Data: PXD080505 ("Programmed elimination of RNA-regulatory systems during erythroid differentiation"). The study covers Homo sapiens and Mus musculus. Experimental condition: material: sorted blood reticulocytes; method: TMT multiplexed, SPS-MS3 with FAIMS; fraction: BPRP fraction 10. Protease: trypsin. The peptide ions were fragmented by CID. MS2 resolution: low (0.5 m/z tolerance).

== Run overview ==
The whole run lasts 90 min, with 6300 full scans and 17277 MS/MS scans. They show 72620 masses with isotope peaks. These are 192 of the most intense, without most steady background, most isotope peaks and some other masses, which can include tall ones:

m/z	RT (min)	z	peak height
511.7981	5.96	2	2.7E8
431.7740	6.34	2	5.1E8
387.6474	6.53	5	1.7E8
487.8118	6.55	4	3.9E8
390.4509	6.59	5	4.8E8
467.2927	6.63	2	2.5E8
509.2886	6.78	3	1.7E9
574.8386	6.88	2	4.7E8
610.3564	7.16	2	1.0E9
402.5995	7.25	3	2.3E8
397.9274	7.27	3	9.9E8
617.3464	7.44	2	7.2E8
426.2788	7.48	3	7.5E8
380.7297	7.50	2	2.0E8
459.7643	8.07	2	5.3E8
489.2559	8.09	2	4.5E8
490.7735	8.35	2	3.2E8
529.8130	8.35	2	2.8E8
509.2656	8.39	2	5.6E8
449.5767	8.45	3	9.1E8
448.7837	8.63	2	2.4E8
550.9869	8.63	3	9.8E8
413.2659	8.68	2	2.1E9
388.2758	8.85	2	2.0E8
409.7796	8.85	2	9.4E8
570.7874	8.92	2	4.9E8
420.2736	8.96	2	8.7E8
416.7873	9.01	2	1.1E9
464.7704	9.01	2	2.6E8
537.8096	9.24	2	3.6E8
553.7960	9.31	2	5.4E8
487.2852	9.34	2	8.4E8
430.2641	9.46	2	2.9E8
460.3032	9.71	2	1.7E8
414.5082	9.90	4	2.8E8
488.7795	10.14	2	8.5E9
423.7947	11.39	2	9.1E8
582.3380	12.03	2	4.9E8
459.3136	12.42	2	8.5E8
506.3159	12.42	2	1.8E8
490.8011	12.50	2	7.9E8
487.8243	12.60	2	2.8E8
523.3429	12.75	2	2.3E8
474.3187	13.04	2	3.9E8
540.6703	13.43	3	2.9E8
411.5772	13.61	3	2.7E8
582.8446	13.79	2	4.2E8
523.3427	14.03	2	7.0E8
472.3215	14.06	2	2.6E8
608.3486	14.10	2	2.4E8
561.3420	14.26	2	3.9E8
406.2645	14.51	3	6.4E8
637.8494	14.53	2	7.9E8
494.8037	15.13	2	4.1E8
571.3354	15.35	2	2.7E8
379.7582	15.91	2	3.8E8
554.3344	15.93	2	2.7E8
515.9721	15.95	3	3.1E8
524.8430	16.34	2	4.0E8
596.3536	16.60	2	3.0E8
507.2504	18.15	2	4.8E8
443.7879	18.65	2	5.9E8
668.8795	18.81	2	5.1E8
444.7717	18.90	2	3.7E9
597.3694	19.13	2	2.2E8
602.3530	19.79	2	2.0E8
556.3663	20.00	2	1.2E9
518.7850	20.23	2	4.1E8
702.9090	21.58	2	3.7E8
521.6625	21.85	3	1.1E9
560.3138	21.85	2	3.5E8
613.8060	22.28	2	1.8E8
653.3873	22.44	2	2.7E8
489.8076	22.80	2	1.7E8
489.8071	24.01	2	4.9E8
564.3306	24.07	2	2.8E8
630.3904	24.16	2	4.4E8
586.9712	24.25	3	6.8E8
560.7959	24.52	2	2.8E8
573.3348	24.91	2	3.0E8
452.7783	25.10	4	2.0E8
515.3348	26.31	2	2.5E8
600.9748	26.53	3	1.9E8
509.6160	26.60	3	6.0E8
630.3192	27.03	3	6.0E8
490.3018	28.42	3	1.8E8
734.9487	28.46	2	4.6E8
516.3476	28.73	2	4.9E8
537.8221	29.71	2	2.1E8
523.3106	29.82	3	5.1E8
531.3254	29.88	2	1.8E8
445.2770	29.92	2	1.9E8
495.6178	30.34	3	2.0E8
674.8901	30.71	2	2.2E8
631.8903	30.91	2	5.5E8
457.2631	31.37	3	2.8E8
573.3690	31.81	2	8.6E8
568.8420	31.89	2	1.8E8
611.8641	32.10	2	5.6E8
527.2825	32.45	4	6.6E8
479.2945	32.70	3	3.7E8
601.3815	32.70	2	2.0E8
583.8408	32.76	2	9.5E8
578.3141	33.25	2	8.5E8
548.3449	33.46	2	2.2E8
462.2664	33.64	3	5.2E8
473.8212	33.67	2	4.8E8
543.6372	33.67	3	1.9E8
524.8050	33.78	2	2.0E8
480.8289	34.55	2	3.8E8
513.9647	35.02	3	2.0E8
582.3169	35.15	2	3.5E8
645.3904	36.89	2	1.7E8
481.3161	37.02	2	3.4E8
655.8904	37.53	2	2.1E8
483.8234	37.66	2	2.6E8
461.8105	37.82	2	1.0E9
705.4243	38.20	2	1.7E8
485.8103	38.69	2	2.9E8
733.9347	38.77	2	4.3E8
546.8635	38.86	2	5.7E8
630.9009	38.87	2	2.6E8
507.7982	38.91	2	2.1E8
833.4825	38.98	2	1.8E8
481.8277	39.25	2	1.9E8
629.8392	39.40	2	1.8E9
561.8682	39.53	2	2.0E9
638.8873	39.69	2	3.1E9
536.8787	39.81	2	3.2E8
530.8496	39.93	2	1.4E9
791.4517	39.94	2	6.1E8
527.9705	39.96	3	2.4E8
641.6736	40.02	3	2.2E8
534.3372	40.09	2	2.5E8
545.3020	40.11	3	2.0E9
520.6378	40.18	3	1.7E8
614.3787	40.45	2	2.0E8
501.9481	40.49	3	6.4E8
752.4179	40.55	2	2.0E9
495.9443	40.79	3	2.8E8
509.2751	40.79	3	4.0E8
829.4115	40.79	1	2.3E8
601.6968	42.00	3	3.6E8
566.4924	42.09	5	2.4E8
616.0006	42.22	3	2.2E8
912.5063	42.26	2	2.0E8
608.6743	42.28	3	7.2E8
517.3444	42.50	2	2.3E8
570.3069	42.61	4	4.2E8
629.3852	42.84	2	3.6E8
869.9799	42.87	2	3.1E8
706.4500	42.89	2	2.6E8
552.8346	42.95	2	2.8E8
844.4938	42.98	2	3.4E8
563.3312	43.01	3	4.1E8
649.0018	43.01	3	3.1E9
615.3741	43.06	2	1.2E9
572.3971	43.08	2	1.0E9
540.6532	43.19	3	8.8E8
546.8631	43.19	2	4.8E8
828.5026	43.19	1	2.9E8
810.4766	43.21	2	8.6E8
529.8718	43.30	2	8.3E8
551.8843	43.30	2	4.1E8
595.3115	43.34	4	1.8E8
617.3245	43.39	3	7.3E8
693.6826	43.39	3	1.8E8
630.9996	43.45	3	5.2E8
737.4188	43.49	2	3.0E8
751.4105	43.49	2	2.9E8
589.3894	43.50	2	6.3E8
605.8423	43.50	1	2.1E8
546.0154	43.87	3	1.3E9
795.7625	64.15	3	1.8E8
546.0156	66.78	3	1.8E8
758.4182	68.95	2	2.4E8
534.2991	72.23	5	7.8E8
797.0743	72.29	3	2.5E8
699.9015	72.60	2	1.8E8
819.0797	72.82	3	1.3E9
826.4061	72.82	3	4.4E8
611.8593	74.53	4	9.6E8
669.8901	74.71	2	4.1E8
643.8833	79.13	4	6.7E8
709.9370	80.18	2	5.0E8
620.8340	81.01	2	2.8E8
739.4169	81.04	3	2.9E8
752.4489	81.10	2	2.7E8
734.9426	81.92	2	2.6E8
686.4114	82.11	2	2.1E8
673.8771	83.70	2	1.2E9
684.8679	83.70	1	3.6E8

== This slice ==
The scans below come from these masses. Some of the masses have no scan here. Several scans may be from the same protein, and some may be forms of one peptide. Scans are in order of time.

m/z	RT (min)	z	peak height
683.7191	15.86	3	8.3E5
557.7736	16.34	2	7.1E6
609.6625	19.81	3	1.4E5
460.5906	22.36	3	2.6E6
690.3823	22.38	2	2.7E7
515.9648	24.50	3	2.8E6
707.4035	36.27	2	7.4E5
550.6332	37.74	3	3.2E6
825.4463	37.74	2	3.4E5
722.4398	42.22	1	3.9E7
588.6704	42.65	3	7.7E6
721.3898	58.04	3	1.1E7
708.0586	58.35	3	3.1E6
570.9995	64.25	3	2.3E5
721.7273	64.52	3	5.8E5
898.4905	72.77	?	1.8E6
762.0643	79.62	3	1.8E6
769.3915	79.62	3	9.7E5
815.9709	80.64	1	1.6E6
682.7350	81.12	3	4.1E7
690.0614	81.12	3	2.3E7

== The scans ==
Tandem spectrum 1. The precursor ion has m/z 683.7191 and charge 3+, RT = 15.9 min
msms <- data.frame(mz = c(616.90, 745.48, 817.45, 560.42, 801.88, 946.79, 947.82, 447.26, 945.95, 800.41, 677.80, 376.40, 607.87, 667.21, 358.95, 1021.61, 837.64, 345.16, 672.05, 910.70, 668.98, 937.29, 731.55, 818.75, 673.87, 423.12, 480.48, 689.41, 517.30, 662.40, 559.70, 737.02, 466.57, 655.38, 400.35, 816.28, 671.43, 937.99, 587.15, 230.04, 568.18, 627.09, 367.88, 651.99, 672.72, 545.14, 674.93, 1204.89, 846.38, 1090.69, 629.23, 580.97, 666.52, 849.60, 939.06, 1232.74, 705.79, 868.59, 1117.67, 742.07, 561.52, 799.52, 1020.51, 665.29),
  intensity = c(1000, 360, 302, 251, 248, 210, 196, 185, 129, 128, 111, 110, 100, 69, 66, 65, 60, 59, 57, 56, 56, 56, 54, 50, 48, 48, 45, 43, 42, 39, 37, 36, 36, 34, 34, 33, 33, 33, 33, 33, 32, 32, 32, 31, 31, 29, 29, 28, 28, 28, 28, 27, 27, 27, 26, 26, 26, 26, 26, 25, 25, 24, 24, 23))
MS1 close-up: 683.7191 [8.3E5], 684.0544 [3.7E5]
Fragment annotation: 376.40 y1; 447.26 y2; 560.42 y3; 689.41 y4; 817.45 y5; 517.30 y7 2+; 1090.69 y8; 1117.67 b6; 1232.74 b7; 616.90 b7 2+; 745.48 b9 2+; 801.88 b10 2+; 837.64 b11 2+; 671.43 y4-H2O; 799.52 y5-H2O; 800.41 y5-NH3; 607.87 b7-H2O 2+; 677.80 parent-H2O 3+; 561.52 y3 M+1
Top candidate: (tmt)-K(tmt)EENGTDQELAK(tmt) (very high)
From: NFX1-type zinc finger-containing protein 1 (Znfx1, Q8R151)

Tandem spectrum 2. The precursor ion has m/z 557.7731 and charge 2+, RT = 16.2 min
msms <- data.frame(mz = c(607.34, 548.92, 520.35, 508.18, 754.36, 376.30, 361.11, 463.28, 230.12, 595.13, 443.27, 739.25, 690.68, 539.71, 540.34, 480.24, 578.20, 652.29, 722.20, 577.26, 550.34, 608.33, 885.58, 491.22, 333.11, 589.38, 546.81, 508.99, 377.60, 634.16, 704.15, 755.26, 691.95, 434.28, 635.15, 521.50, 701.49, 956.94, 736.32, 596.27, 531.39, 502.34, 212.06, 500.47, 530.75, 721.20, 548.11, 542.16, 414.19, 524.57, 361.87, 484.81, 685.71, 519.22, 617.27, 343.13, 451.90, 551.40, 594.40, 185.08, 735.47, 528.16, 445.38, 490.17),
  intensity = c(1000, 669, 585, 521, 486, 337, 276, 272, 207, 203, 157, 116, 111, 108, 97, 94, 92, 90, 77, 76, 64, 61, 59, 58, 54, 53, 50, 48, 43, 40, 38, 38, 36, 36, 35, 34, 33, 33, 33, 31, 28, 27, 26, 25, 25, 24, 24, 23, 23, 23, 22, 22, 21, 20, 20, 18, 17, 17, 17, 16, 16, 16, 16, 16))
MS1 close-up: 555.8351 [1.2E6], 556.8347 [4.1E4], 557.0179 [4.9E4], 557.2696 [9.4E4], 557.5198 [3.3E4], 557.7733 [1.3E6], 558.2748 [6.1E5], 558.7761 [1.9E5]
Fragment annotation: 376.30 y1; 463.28 y2; 520.35 y3; 607.34 y4; 754.36 y5; 885.58 y6; 443.27 y6 2+; 230.12 b2; 361.11 b3; 508.18 b4; 595.13 b5; 652.29 b6; 739.25 b7; 502.34 y3-H2O; 589.38 y4-H2O; 736.32 y5-H2O; 212.06 b2-H2O; 343.13 b3-H2O; 490.17 b4-H2O; 577.26 b5-H2O; 578.20 b5-NH3; 634.16 b6-H2O; 721.20 b7-H2O; 722.20 b7-NH3; 333.11 a3; 480.24 a4; 548.92 parent-H2O 2+; 508.99 b4 M+1; 521.50 y3 M+1; 596.27 b5 M+1; 608.33 y4 M+1; 755.26 y5 M+1
Top candidate: DNMFSGSK(tmt) (very high)
From: Glucose-6-phosphate isomerase (Gpi, P06745)

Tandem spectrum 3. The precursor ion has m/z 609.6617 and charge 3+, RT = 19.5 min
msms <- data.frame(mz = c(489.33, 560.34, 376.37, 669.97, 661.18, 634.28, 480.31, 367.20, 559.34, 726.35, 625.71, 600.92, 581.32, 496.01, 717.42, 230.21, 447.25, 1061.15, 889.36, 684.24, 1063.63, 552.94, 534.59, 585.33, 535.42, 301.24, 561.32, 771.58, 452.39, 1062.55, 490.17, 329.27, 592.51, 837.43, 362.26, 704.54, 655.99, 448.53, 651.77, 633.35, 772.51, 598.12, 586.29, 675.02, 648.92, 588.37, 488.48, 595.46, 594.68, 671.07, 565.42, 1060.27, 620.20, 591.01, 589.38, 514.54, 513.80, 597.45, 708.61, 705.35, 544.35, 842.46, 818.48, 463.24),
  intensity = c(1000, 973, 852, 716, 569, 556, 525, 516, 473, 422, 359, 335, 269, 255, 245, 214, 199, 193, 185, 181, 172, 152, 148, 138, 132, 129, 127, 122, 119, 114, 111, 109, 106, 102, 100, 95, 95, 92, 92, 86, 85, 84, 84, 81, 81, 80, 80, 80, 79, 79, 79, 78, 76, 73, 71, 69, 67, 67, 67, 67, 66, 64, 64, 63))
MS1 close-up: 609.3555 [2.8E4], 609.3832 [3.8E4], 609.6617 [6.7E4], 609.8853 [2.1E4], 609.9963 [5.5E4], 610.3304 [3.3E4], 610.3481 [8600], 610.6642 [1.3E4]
Fragment annotation: 376.37 y1; 362.26 y4 2+; 837.43 y5; 496.01 b7 2+; 552.94 b8 2+; 726.35 b11 2+; 717.42 b11-H2O 2+; 489.33 y2 or b2; 560.34 b3 or y3; 634.28 y9 2+ or b9 2+; 669.97 y10 2+ or b10 2+
Top candidate: MK(tmt)AEDGENYAIK(tmt) (very high)
From: Tubulin-specific chaperone A (Tbca, P48428)

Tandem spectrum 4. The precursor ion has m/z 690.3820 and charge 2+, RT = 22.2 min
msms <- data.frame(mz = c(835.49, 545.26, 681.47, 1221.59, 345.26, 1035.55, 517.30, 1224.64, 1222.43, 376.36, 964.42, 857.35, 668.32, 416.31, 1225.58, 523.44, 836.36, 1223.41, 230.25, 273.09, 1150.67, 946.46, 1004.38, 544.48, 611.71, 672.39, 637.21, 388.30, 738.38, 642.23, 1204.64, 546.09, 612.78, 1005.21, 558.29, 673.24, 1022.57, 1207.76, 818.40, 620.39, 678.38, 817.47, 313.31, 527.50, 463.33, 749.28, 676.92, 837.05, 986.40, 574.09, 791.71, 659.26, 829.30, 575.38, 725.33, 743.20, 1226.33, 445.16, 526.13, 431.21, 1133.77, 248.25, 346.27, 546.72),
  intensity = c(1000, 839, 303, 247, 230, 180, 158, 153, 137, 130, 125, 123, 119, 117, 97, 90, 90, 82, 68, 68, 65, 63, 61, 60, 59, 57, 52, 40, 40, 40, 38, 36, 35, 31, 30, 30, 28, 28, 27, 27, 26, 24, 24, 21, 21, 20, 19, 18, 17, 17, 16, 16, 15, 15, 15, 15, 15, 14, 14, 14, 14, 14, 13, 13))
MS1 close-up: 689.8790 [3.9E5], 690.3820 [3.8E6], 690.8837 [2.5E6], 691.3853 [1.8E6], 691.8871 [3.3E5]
Fragment annotation: 376.36 y1; 523.44 y2; 637.21 y3; 738.38 y4; 835.49 y5; 964.42 y6; 1035.55 y7; 345.26 b1; 416.31 b2; 545.26 b3; 642.23 b4; 857.35 b6; 1004.38 b7; 620.39 y3-NH3; 817.47 y5-H2O; 818.40 y5-NH3; 946.46 y6-H2O; 388.30 a2; 517.30 a3; 681.47 parent-H2O 2+; 546.09 b3 M+1; 836.36 y5 M+1; 1005.21 b7 M+1
Top candidate: (tmt)-DAEPTNFK(tmt) (very high)
From: Condensin complex subunit 2 (Ncaph, Q8C156)

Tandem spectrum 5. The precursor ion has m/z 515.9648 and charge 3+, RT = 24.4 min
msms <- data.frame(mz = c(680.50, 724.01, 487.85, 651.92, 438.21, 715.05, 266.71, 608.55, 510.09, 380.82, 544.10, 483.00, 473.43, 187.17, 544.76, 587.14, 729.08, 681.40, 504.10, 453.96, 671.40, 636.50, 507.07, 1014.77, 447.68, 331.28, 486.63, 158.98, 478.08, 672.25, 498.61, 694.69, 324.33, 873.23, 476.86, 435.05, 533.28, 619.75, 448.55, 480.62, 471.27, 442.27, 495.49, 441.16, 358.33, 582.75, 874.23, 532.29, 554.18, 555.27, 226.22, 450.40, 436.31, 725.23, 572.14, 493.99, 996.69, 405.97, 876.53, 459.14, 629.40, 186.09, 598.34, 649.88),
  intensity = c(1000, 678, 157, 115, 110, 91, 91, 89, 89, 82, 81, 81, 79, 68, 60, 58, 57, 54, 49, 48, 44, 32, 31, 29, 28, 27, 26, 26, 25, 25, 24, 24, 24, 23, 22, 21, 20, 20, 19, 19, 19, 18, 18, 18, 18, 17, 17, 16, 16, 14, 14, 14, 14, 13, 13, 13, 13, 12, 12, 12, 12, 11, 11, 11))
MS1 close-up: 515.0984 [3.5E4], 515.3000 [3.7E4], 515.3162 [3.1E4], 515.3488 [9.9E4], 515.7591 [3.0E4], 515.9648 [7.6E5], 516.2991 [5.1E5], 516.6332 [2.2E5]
Fragment annotation: 266.71 y2 2+; 324.33 y3 2+; 380.82 y4 2+; 438.21 y5 2+; 487.85 y6 2+; 544.10 y7 2+; 608.55 y8 2+; 651.92 y9 2+; 680.50 y10 2+; 724.01 y11 2+; 483.00 y11 3+; 187.17 b2; 331.28 b4; 671.40 b7; 715.05 y11-H2O 2+; 510.09 parent-H2O 3+; 672.25 b7 M+1
Top candidate: VSGSQIVDIDK(tmt)R (very high)
From: Gamma-aminobutyric acid receptor-associated protein-like 2 (Gabarapl2, P60521)

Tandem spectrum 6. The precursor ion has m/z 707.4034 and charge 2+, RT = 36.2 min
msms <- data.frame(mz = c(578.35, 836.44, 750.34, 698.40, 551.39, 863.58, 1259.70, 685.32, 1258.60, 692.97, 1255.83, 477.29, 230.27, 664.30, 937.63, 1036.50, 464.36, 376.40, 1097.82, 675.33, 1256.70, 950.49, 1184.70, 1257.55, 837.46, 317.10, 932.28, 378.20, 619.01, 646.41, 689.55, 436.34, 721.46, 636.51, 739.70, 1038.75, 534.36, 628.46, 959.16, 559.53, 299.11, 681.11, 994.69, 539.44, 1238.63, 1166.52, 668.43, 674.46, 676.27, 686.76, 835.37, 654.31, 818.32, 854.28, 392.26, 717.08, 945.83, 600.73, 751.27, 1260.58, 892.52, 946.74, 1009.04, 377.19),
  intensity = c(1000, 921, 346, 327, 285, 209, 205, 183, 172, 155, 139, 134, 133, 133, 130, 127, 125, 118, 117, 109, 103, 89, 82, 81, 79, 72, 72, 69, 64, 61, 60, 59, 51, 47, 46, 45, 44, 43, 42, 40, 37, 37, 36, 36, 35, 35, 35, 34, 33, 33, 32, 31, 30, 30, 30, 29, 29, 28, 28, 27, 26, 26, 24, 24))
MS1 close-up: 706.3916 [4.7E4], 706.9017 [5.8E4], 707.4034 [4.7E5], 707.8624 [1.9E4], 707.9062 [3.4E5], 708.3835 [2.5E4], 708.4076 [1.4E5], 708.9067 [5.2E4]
Fragment annotation: 376.40 y1; 477.29 y2; 578.35 y3; 750.34 y5; 863.58 y6; 950.49 y7; 1097.82 y8; 317.10 b1; 464.36 b2; 551.39 b3; 664.30 b4; 721.46 b5; 836.44 b6; 937.63 b7; 675.33 y4-H2O; 646.41 b4-H2O; 818.32 b6-H2O; 436.34 a2; 698.40 parent-H2O 2+; 676.27 y4-H2O M+1; 751.27 y5 M+1; 837.46 b6 M+1
Top candidate: (tmt)-SFSIGDTTK(tmt) (very high)
From: Ubiquitin-like modifier-activating enzyme 6 (Uba6, Q8C7R4)

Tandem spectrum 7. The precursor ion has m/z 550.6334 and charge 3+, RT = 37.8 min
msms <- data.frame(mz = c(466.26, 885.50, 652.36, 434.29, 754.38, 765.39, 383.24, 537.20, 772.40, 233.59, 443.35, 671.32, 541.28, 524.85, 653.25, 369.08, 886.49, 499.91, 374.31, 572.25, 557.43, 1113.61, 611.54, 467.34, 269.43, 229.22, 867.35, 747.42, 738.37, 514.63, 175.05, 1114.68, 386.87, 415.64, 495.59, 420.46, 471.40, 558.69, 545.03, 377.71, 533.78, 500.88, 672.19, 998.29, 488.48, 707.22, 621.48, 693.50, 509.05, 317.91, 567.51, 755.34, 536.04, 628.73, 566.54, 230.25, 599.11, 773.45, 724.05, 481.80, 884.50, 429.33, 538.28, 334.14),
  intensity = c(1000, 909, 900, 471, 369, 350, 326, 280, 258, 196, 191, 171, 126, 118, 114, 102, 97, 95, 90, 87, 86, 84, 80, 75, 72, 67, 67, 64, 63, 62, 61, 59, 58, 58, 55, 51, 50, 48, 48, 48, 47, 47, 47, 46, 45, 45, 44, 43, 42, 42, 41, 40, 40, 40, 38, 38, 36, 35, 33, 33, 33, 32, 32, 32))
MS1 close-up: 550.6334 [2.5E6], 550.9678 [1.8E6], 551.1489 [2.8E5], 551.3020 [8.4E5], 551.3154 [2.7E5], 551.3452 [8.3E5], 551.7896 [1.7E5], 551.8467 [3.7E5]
Fragment annotation: 175.05 y1; 369.08 y3; 466.26 y4; 233.59 y4 2+; 537.20 y5; 765.39 y7; 383.24 y7 2+; 524.85 y10 2+; 754.38 y12 2+; 885.50 b6; 443.35 b6 2+; 1113.61 b8; 557.43 b8 2+; 738.37 b12 2+; 374.31 y7-H2O 2+; 434.29 b6-H2O 2+; 538.28 y5 M+1; 886.49 b6 M+1; 1114.68 b8 M+1
Top candidate: (ac)-TK(tmt)TDPAPMAPPPR (very high)
From: CAP-Gly domain-containing linker protein 3 (Clip3, B9EHT4)

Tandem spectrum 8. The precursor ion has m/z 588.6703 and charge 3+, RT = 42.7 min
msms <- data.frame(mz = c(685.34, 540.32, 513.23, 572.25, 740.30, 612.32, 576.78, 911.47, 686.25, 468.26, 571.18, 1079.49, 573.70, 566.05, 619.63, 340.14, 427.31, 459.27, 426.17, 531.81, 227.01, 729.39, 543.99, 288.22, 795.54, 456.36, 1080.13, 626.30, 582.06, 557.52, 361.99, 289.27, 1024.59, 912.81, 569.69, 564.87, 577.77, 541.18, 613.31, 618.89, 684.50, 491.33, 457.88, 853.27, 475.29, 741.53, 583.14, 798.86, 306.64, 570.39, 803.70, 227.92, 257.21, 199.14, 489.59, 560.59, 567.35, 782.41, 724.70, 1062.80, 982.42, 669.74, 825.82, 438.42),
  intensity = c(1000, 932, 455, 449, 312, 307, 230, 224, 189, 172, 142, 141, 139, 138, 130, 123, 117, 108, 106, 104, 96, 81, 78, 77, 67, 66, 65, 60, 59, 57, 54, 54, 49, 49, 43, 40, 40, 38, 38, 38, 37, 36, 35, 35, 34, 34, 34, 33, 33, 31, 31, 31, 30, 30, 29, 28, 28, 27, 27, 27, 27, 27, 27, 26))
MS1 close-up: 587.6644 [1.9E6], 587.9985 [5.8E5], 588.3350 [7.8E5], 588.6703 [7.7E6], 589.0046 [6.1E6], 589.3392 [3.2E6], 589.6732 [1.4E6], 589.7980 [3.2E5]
Fragment annotation: 426.17 y3; 513.23 y4; 612.32 y5; 306.64 y5 2+; 740.30 y6; 427.31 y7 2+; 982.42 y8; 1079.49 y9; 540.32 y9 2+; 459.27 b2; 572.25 b3; 685.34 b4; 782.41 b5; 911.47 b6; 456.36 b6 2+; 1024.59 b7; 576.78 b8 2+; 626.30 b9 2+; 795.54 b12 2+; 729.39 b11-H2O 2+; 613.31 y5 M+1; 686.25 b4 M+1
Top candidate: (tmt)-TQLLPELQVSHNR (very high)
From: Importin-11 (Ipo11, Q8K2V6)

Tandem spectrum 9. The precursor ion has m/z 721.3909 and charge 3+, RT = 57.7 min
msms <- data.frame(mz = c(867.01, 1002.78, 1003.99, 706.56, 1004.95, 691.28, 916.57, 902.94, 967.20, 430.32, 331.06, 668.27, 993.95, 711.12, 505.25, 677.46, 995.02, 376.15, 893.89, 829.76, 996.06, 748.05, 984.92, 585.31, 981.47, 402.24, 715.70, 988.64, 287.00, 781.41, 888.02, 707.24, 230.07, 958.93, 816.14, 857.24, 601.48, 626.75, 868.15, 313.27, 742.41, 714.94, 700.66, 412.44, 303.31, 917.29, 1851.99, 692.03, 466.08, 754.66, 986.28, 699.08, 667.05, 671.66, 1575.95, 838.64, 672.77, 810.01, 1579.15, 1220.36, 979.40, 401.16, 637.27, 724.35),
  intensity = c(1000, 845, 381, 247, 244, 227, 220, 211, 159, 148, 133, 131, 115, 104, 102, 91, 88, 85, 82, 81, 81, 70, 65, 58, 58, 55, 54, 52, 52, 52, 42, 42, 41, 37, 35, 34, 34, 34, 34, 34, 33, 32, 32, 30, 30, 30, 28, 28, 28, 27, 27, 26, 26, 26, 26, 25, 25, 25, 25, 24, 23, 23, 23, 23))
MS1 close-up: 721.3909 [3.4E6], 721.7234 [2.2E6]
Fragment annotation: none made
Top candidate: not identified

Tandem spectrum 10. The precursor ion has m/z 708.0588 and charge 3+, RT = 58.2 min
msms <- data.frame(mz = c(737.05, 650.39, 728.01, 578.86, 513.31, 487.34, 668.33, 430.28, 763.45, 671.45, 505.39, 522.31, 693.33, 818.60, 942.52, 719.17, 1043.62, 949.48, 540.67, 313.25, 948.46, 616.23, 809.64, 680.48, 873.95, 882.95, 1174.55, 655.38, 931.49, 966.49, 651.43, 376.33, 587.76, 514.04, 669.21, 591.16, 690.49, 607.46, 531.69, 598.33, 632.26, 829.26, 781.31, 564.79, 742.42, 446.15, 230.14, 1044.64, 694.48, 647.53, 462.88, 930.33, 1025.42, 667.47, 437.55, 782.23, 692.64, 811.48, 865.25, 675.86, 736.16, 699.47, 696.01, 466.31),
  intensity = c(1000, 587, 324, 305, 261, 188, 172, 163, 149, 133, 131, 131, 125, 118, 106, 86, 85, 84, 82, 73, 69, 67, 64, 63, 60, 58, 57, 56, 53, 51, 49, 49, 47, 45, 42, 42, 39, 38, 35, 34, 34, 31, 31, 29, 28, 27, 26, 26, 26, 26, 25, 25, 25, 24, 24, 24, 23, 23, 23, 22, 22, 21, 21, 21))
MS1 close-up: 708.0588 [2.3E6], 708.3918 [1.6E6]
Fragment annotation: none made
Top candidate: unidentified

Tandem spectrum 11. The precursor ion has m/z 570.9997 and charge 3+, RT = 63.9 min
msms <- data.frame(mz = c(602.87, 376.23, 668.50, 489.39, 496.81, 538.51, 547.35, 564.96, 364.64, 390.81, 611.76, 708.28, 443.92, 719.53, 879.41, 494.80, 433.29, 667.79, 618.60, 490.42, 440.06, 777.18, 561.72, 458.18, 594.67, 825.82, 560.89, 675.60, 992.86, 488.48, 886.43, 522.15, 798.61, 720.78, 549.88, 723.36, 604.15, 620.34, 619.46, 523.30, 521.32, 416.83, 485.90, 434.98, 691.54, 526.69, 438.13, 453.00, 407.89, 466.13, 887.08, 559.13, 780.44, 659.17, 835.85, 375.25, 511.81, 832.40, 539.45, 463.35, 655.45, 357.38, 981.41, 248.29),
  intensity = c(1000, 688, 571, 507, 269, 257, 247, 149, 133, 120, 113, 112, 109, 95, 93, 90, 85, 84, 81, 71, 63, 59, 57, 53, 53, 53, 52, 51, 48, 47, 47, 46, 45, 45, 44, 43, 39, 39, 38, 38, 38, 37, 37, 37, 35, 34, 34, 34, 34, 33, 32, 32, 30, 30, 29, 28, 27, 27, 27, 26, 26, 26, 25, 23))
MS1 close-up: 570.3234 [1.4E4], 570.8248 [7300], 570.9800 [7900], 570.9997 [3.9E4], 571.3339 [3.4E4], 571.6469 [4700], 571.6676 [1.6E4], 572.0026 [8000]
Fragment annotation: 376.23 y1; 489.39 y2; 618.60 y3; 719.53 y4; 416.83 y5 2+; 521.32 b2; 780.44 b4; 390.81 b4 2+; 879.41 b5; 496.81 b6 2+; 547.35 b7 2+; 611.76 b8 2+; 668.50 b9 2+; 538.51 b7-H2O 2+; 602.87 b8-H2O 2+; 490.42 y2 M+1; 619.46 y3 M+1
Top candidate: (tmt)-YQC(cam)VVLTEIK(tmt) (very high)
From: Ubiquitin-like modifier-activating enzyme 6 (Uba6, Q8C7R4)

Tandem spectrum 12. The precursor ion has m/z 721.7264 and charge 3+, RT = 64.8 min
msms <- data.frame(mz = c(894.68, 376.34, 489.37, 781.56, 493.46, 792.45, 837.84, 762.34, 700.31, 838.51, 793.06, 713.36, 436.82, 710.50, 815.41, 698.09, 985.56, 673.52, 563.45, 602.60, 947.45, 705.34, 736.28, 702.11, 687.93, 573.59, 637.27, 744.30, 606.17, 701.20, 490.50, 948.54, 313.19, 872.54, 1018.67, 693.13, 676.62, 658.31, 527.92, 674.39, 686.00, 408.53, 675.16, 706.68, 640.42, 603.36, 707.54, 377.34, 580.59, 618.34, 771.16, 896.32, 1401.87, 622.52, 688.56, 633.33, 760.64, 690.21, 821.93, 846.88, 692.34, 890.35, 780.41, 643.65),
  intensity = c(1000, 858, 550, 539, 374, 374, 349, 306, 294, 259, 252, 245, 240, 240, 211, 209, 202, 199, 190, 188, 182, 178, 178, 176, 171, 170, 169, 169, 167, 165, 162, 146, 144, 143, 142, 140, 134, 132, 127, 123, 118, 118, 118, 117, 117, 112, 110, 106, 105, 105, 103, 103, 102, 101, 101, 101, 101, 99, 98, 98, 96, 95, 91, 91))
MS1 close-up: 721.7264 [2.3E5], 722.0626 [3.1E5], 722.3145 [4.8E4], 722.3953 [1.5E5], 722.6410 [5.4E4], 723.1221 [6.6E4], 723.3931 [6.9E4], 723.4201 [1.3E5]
Fragment annotation: 376.34 y1; 489.37 y2; 602.60 y3; 762.34 y4; 890.35 y5; 947.45 y6; 1018.67 y7; 710.50 y11 2+; 673.52 b5; 744.30 b6; 815.41 b7; 436.82 b8 2+; 985.56 b9; 493.46 b9 2+; 573.59 b10 2+; 1401.87 b13; 781.56 b14 2+; 837.84 b15 2+; 894.68 b16 2+; 872.54 b8 or y5-H2O; 377.34 y1 M+1; 490.50 y2 M+1
Top candidate: (tmt)-GSEAVAAGLC(cam)AGQC(cam)ILK(tmt) (very high)
From: Phosphatidylinositol 3,4,5-trisphosphate-dependent Rac exchanger 1 protein (Prex1, Q69ZK0)

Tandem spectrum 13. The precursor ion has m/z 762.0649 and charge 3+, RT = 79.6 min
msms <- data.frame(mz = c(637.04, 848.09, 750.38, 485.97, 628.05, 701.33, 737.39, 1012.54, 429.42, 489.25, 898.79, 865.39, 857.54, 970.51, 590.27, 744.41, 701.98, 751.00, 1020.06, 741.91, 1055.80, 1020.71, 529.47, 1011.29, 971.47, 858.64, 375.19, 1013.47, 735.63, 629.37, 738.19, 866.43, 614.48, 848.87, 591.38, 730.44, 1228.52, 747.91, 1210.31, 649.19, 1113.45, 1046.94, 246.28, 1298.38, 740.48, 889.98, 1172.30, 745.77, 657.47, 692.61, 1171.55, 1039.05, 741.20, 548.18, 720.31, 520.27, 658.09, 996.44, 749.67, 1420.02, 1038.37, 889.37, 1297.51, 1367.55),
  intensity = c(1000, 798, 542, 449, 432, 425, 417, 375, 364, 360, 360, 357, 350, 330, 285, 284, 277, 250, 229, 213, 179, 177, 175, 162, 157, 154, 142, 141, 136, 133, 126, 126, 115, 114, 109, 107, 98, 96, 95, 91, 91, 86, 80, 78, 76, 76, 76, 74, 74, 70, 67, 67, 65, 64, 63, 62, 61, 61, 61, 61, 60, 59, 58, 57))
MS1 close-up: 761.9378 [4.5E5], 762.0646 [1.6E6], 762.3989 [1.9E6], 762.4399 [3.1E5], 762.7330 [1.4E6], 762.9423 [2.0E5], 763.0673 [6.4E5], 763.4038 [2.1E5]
Fragment annotation: 246.28 y2; 375.19 y3; 489.25 y4; 590.27 y5; 737.39 y6; 865.39 y7; 1012.54 y8; 1113.45 y9; 614.48 y10 2+; 658.09 y11 2+; 629.37 b4; 857.54 b6; 429.42 b6 2+; 970.51 b7; 485.97 b7 2+; 529.47 b8 2+; 1171.55 b9; 637.04 b10 2+; 848.09 b13 2+; 898.79 b14 2+; 1020.06 b16 2+; 1055.80 b17 2+; 720.31 y6-NH3; 548.18 y9-H2O 2+; 1297.51 y11-NH3; 740.48 b5-H2O; 628.05 b10-H2O 2+; 701.33 b11-H2O 2+; 1011.29 b16-H2O 2+; 730.44 a5; 591.38 y5 M+1; 738.19 y6 M+1; 858.64 b6 M+1; 866.43 y7 M+1; 971.47 b7 M+1; 1013.47 y8 M+1
Top candidate: (tmt)-ATNIEVLSNTFQFTNEAR (very high)
From: Cold shock domain-containing protein E1 (Csde1, Q91W50)

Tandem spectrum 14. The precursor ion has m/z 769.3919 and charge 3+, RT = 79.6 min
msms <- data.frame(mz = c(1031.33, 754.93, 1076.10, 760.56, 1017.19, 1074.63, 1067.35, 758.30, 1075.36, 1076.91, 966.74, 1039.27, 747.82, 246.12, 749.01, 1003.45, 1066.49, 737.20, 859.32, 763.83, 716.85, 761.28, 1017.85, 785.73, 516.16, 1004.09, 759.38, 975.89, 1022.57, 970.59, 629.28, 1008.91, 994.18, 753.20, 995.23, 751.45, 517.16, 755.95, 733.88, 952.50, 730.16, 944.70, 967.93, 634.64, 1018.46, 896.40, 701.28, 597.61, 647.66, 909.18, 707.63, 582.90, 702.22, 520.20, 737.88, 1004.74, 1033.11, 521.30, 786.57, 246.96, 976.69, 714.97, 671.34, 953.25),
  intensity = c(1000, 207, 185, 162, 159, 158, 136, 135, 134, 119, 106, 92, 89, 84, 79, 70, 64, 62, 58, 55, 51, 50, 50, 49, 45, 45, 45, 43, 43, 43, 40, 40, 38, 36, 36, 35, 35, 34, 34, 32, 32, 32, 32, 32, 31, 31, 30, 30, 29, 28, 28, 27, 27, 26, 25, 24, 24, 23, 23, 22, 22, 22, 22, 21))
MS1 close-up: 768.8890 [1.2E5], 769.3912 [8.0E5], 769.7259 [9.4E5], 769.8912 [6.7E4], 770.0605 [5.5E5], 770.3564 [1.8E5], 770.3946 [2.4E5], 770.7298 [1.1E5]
Fragment annotation: none made
Top candidate: unassigned

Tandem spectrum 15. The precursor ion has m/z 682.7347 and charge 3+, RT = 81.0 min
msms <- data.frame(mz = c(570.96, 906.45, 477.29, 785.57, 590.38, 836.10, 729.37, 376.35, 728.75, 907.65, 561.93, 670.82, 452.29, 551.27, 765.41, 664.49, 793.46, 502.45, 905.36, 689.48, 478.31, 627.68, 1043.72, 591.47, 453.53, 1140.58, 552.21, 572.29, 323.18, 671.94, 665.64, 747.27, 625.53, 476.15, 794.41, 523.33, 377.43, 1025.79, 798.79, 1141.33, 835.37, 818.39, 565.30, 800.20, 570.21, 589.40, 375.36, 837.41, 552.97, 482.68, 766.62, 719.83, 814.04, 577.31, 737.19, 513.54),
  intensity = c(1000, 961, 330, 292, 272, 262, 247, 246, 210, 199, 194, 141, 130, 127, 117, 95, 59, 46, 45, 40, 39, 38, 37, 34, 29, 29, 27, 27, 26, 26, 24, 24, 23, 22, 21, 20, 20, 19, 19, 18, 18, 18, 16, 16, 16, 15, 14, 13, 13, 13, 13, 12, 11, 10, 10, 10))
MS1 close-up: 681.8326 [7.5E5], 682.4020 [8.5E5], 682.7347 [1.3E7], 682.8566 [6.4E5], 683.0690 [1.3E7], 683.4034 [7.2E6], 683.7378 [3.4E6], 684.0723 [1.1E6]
Fragment annotation: 376.35 y1; 477.29 y2; 590.38 y3; 689.48 y4; 1043.72 y7; 1140.58 y8; 570.96 y8 2+; 627.68 y9 2+; 793.46 b5; 906.45 b6; 502.45 b7 2+; 551.27 b8 2+; 729.37 b11 2+; 785.57 b12 2+; 836.10 b13 2+; 561.93 y8-H2O 2+; 765.41 a5; 670.82 b10-H2O 2+ or b10-NH3 2+; 377.43 y1 M+1; 478.31 y2 M+1; 591.47 y3 M+1; 794.41 b5 M+1
Top candidate: (tmt)-TISFDIPPQEVLTK(tmt) (very high)
From: Stomatin (Stom, P54116)

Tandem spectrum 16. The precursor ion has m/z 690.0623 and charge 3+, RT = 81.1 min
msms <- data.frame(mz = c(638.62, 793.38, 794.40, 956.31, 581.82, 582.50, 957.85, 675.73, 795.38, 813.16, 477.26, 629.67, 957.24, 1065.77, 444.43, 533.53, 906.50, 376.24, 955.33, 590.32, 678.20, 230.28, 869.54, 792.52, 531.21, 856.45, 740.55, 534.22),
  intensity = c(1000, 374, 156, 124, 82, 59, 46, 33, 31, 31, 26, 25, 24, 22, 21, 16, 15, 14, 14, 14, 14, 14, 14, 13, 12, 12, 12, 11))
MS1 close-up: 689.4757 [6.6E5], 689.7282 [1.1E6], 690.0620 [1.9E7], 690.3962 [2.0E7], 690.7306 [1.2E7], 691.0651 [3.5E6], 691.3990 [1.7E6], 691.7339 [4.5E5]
Compared with scan 15, the neutral mass is about 21.98 Da heavier. Shared peaks include that scan's b5, b6, y1, y2 and y3. Moved by the same mass, divided by the ion's charge: that scan's y7 to 1065.77, y8 2+ to 581.82, y9 2+ to 638.62.
Fragment annotation: 376.24 y1; 477.26 y2; 590.32 y3; 1065.77 y7; 581.82 y8 2+; 638.62 y9 2+; 813.16 y12 2+; 444.43 b2; 793.38 b5; 906.50 b6; 794.40 b5 M+1
Top candidate: (tmt)-TISFDIPPQEVLTK(tmt), carrying a sodium ion in place of a proton (+21.982 Da) at an undetermined site (high)
From: Stomatin (Stom, P54116)

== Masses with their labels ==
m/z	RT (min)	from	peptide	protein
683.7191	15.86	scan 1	(tmt)-K(tmt)EENGTDQELAK(tmt)	Znfx1
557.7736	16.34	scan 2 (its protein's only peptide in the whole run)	DNMFSGSK(tmt)	Gpi (rests on one peptide)
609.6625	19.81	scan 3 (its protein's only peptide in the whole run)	MK(tmt)AEDGENYAIK(tmt)	Tbca (rests on one peptide)
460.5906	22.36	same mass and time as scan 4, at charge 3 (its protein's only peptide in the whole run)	(tmt)-DAEPTNFK(tmt)	Ncaph (rests on one peptide)
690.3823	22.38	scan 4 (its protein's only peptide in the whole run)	(tmt)-DAEPTNFK(tmt)	Ncaph (rests on one peptide)
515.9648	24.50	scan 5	VSGSQIVDIDK(tmt)R	Gabarapl2
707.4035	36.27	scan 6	(tmt)-SFSIGDTTK(tmt)	Uba6
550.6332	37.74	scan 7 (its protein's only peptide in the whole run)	(ac)-TK(tmt)TDPAPMAPPPR	Clip3 (rests on one peptide)
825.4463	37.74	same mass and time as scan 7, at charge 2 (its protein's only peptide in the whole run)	(ac)-TK(tmt)TDPAPMAPPPR	Clip3 (rests on one peptide)
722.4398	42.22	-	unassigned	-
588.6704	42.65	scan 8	(tmt)-TQLLPELQVSHNR	Ipo11
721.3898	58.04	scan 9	unassigned	-
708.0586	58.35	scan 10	unassigned	-
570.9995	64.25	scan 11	(tmt)-YQC(cam)VVLTEIK(tmt)	Uba6
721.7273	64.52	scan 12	(tmt)-GSEAVAAGLC(cam)AGQC(cam)ILK(tmt)	Prex1
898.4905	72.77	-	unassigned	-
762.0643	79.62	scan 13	(tmt)-ATNIEVLSNTFQFTNEAR	Csde1
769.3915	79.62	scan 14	unassigned	-
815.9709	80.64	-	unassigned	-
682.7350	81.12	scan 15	(tmt)-TISFDIPPQEVLTK(tmt)	Stom
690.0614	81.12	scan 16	(tmt)-TISFDIPPQEVLTK(tmt), carrying a sodium ion in place of a proton (+21.982 Da) at an undetermined site	Stom

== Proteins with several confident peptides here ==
- Scans 6 and 11: 2 peptides of Ubiquitin-like modifier-activating enzyme 6 (Uba6, Q8C7R4). These scans cover residues 154-163 and 270-278 of its 1053 residues.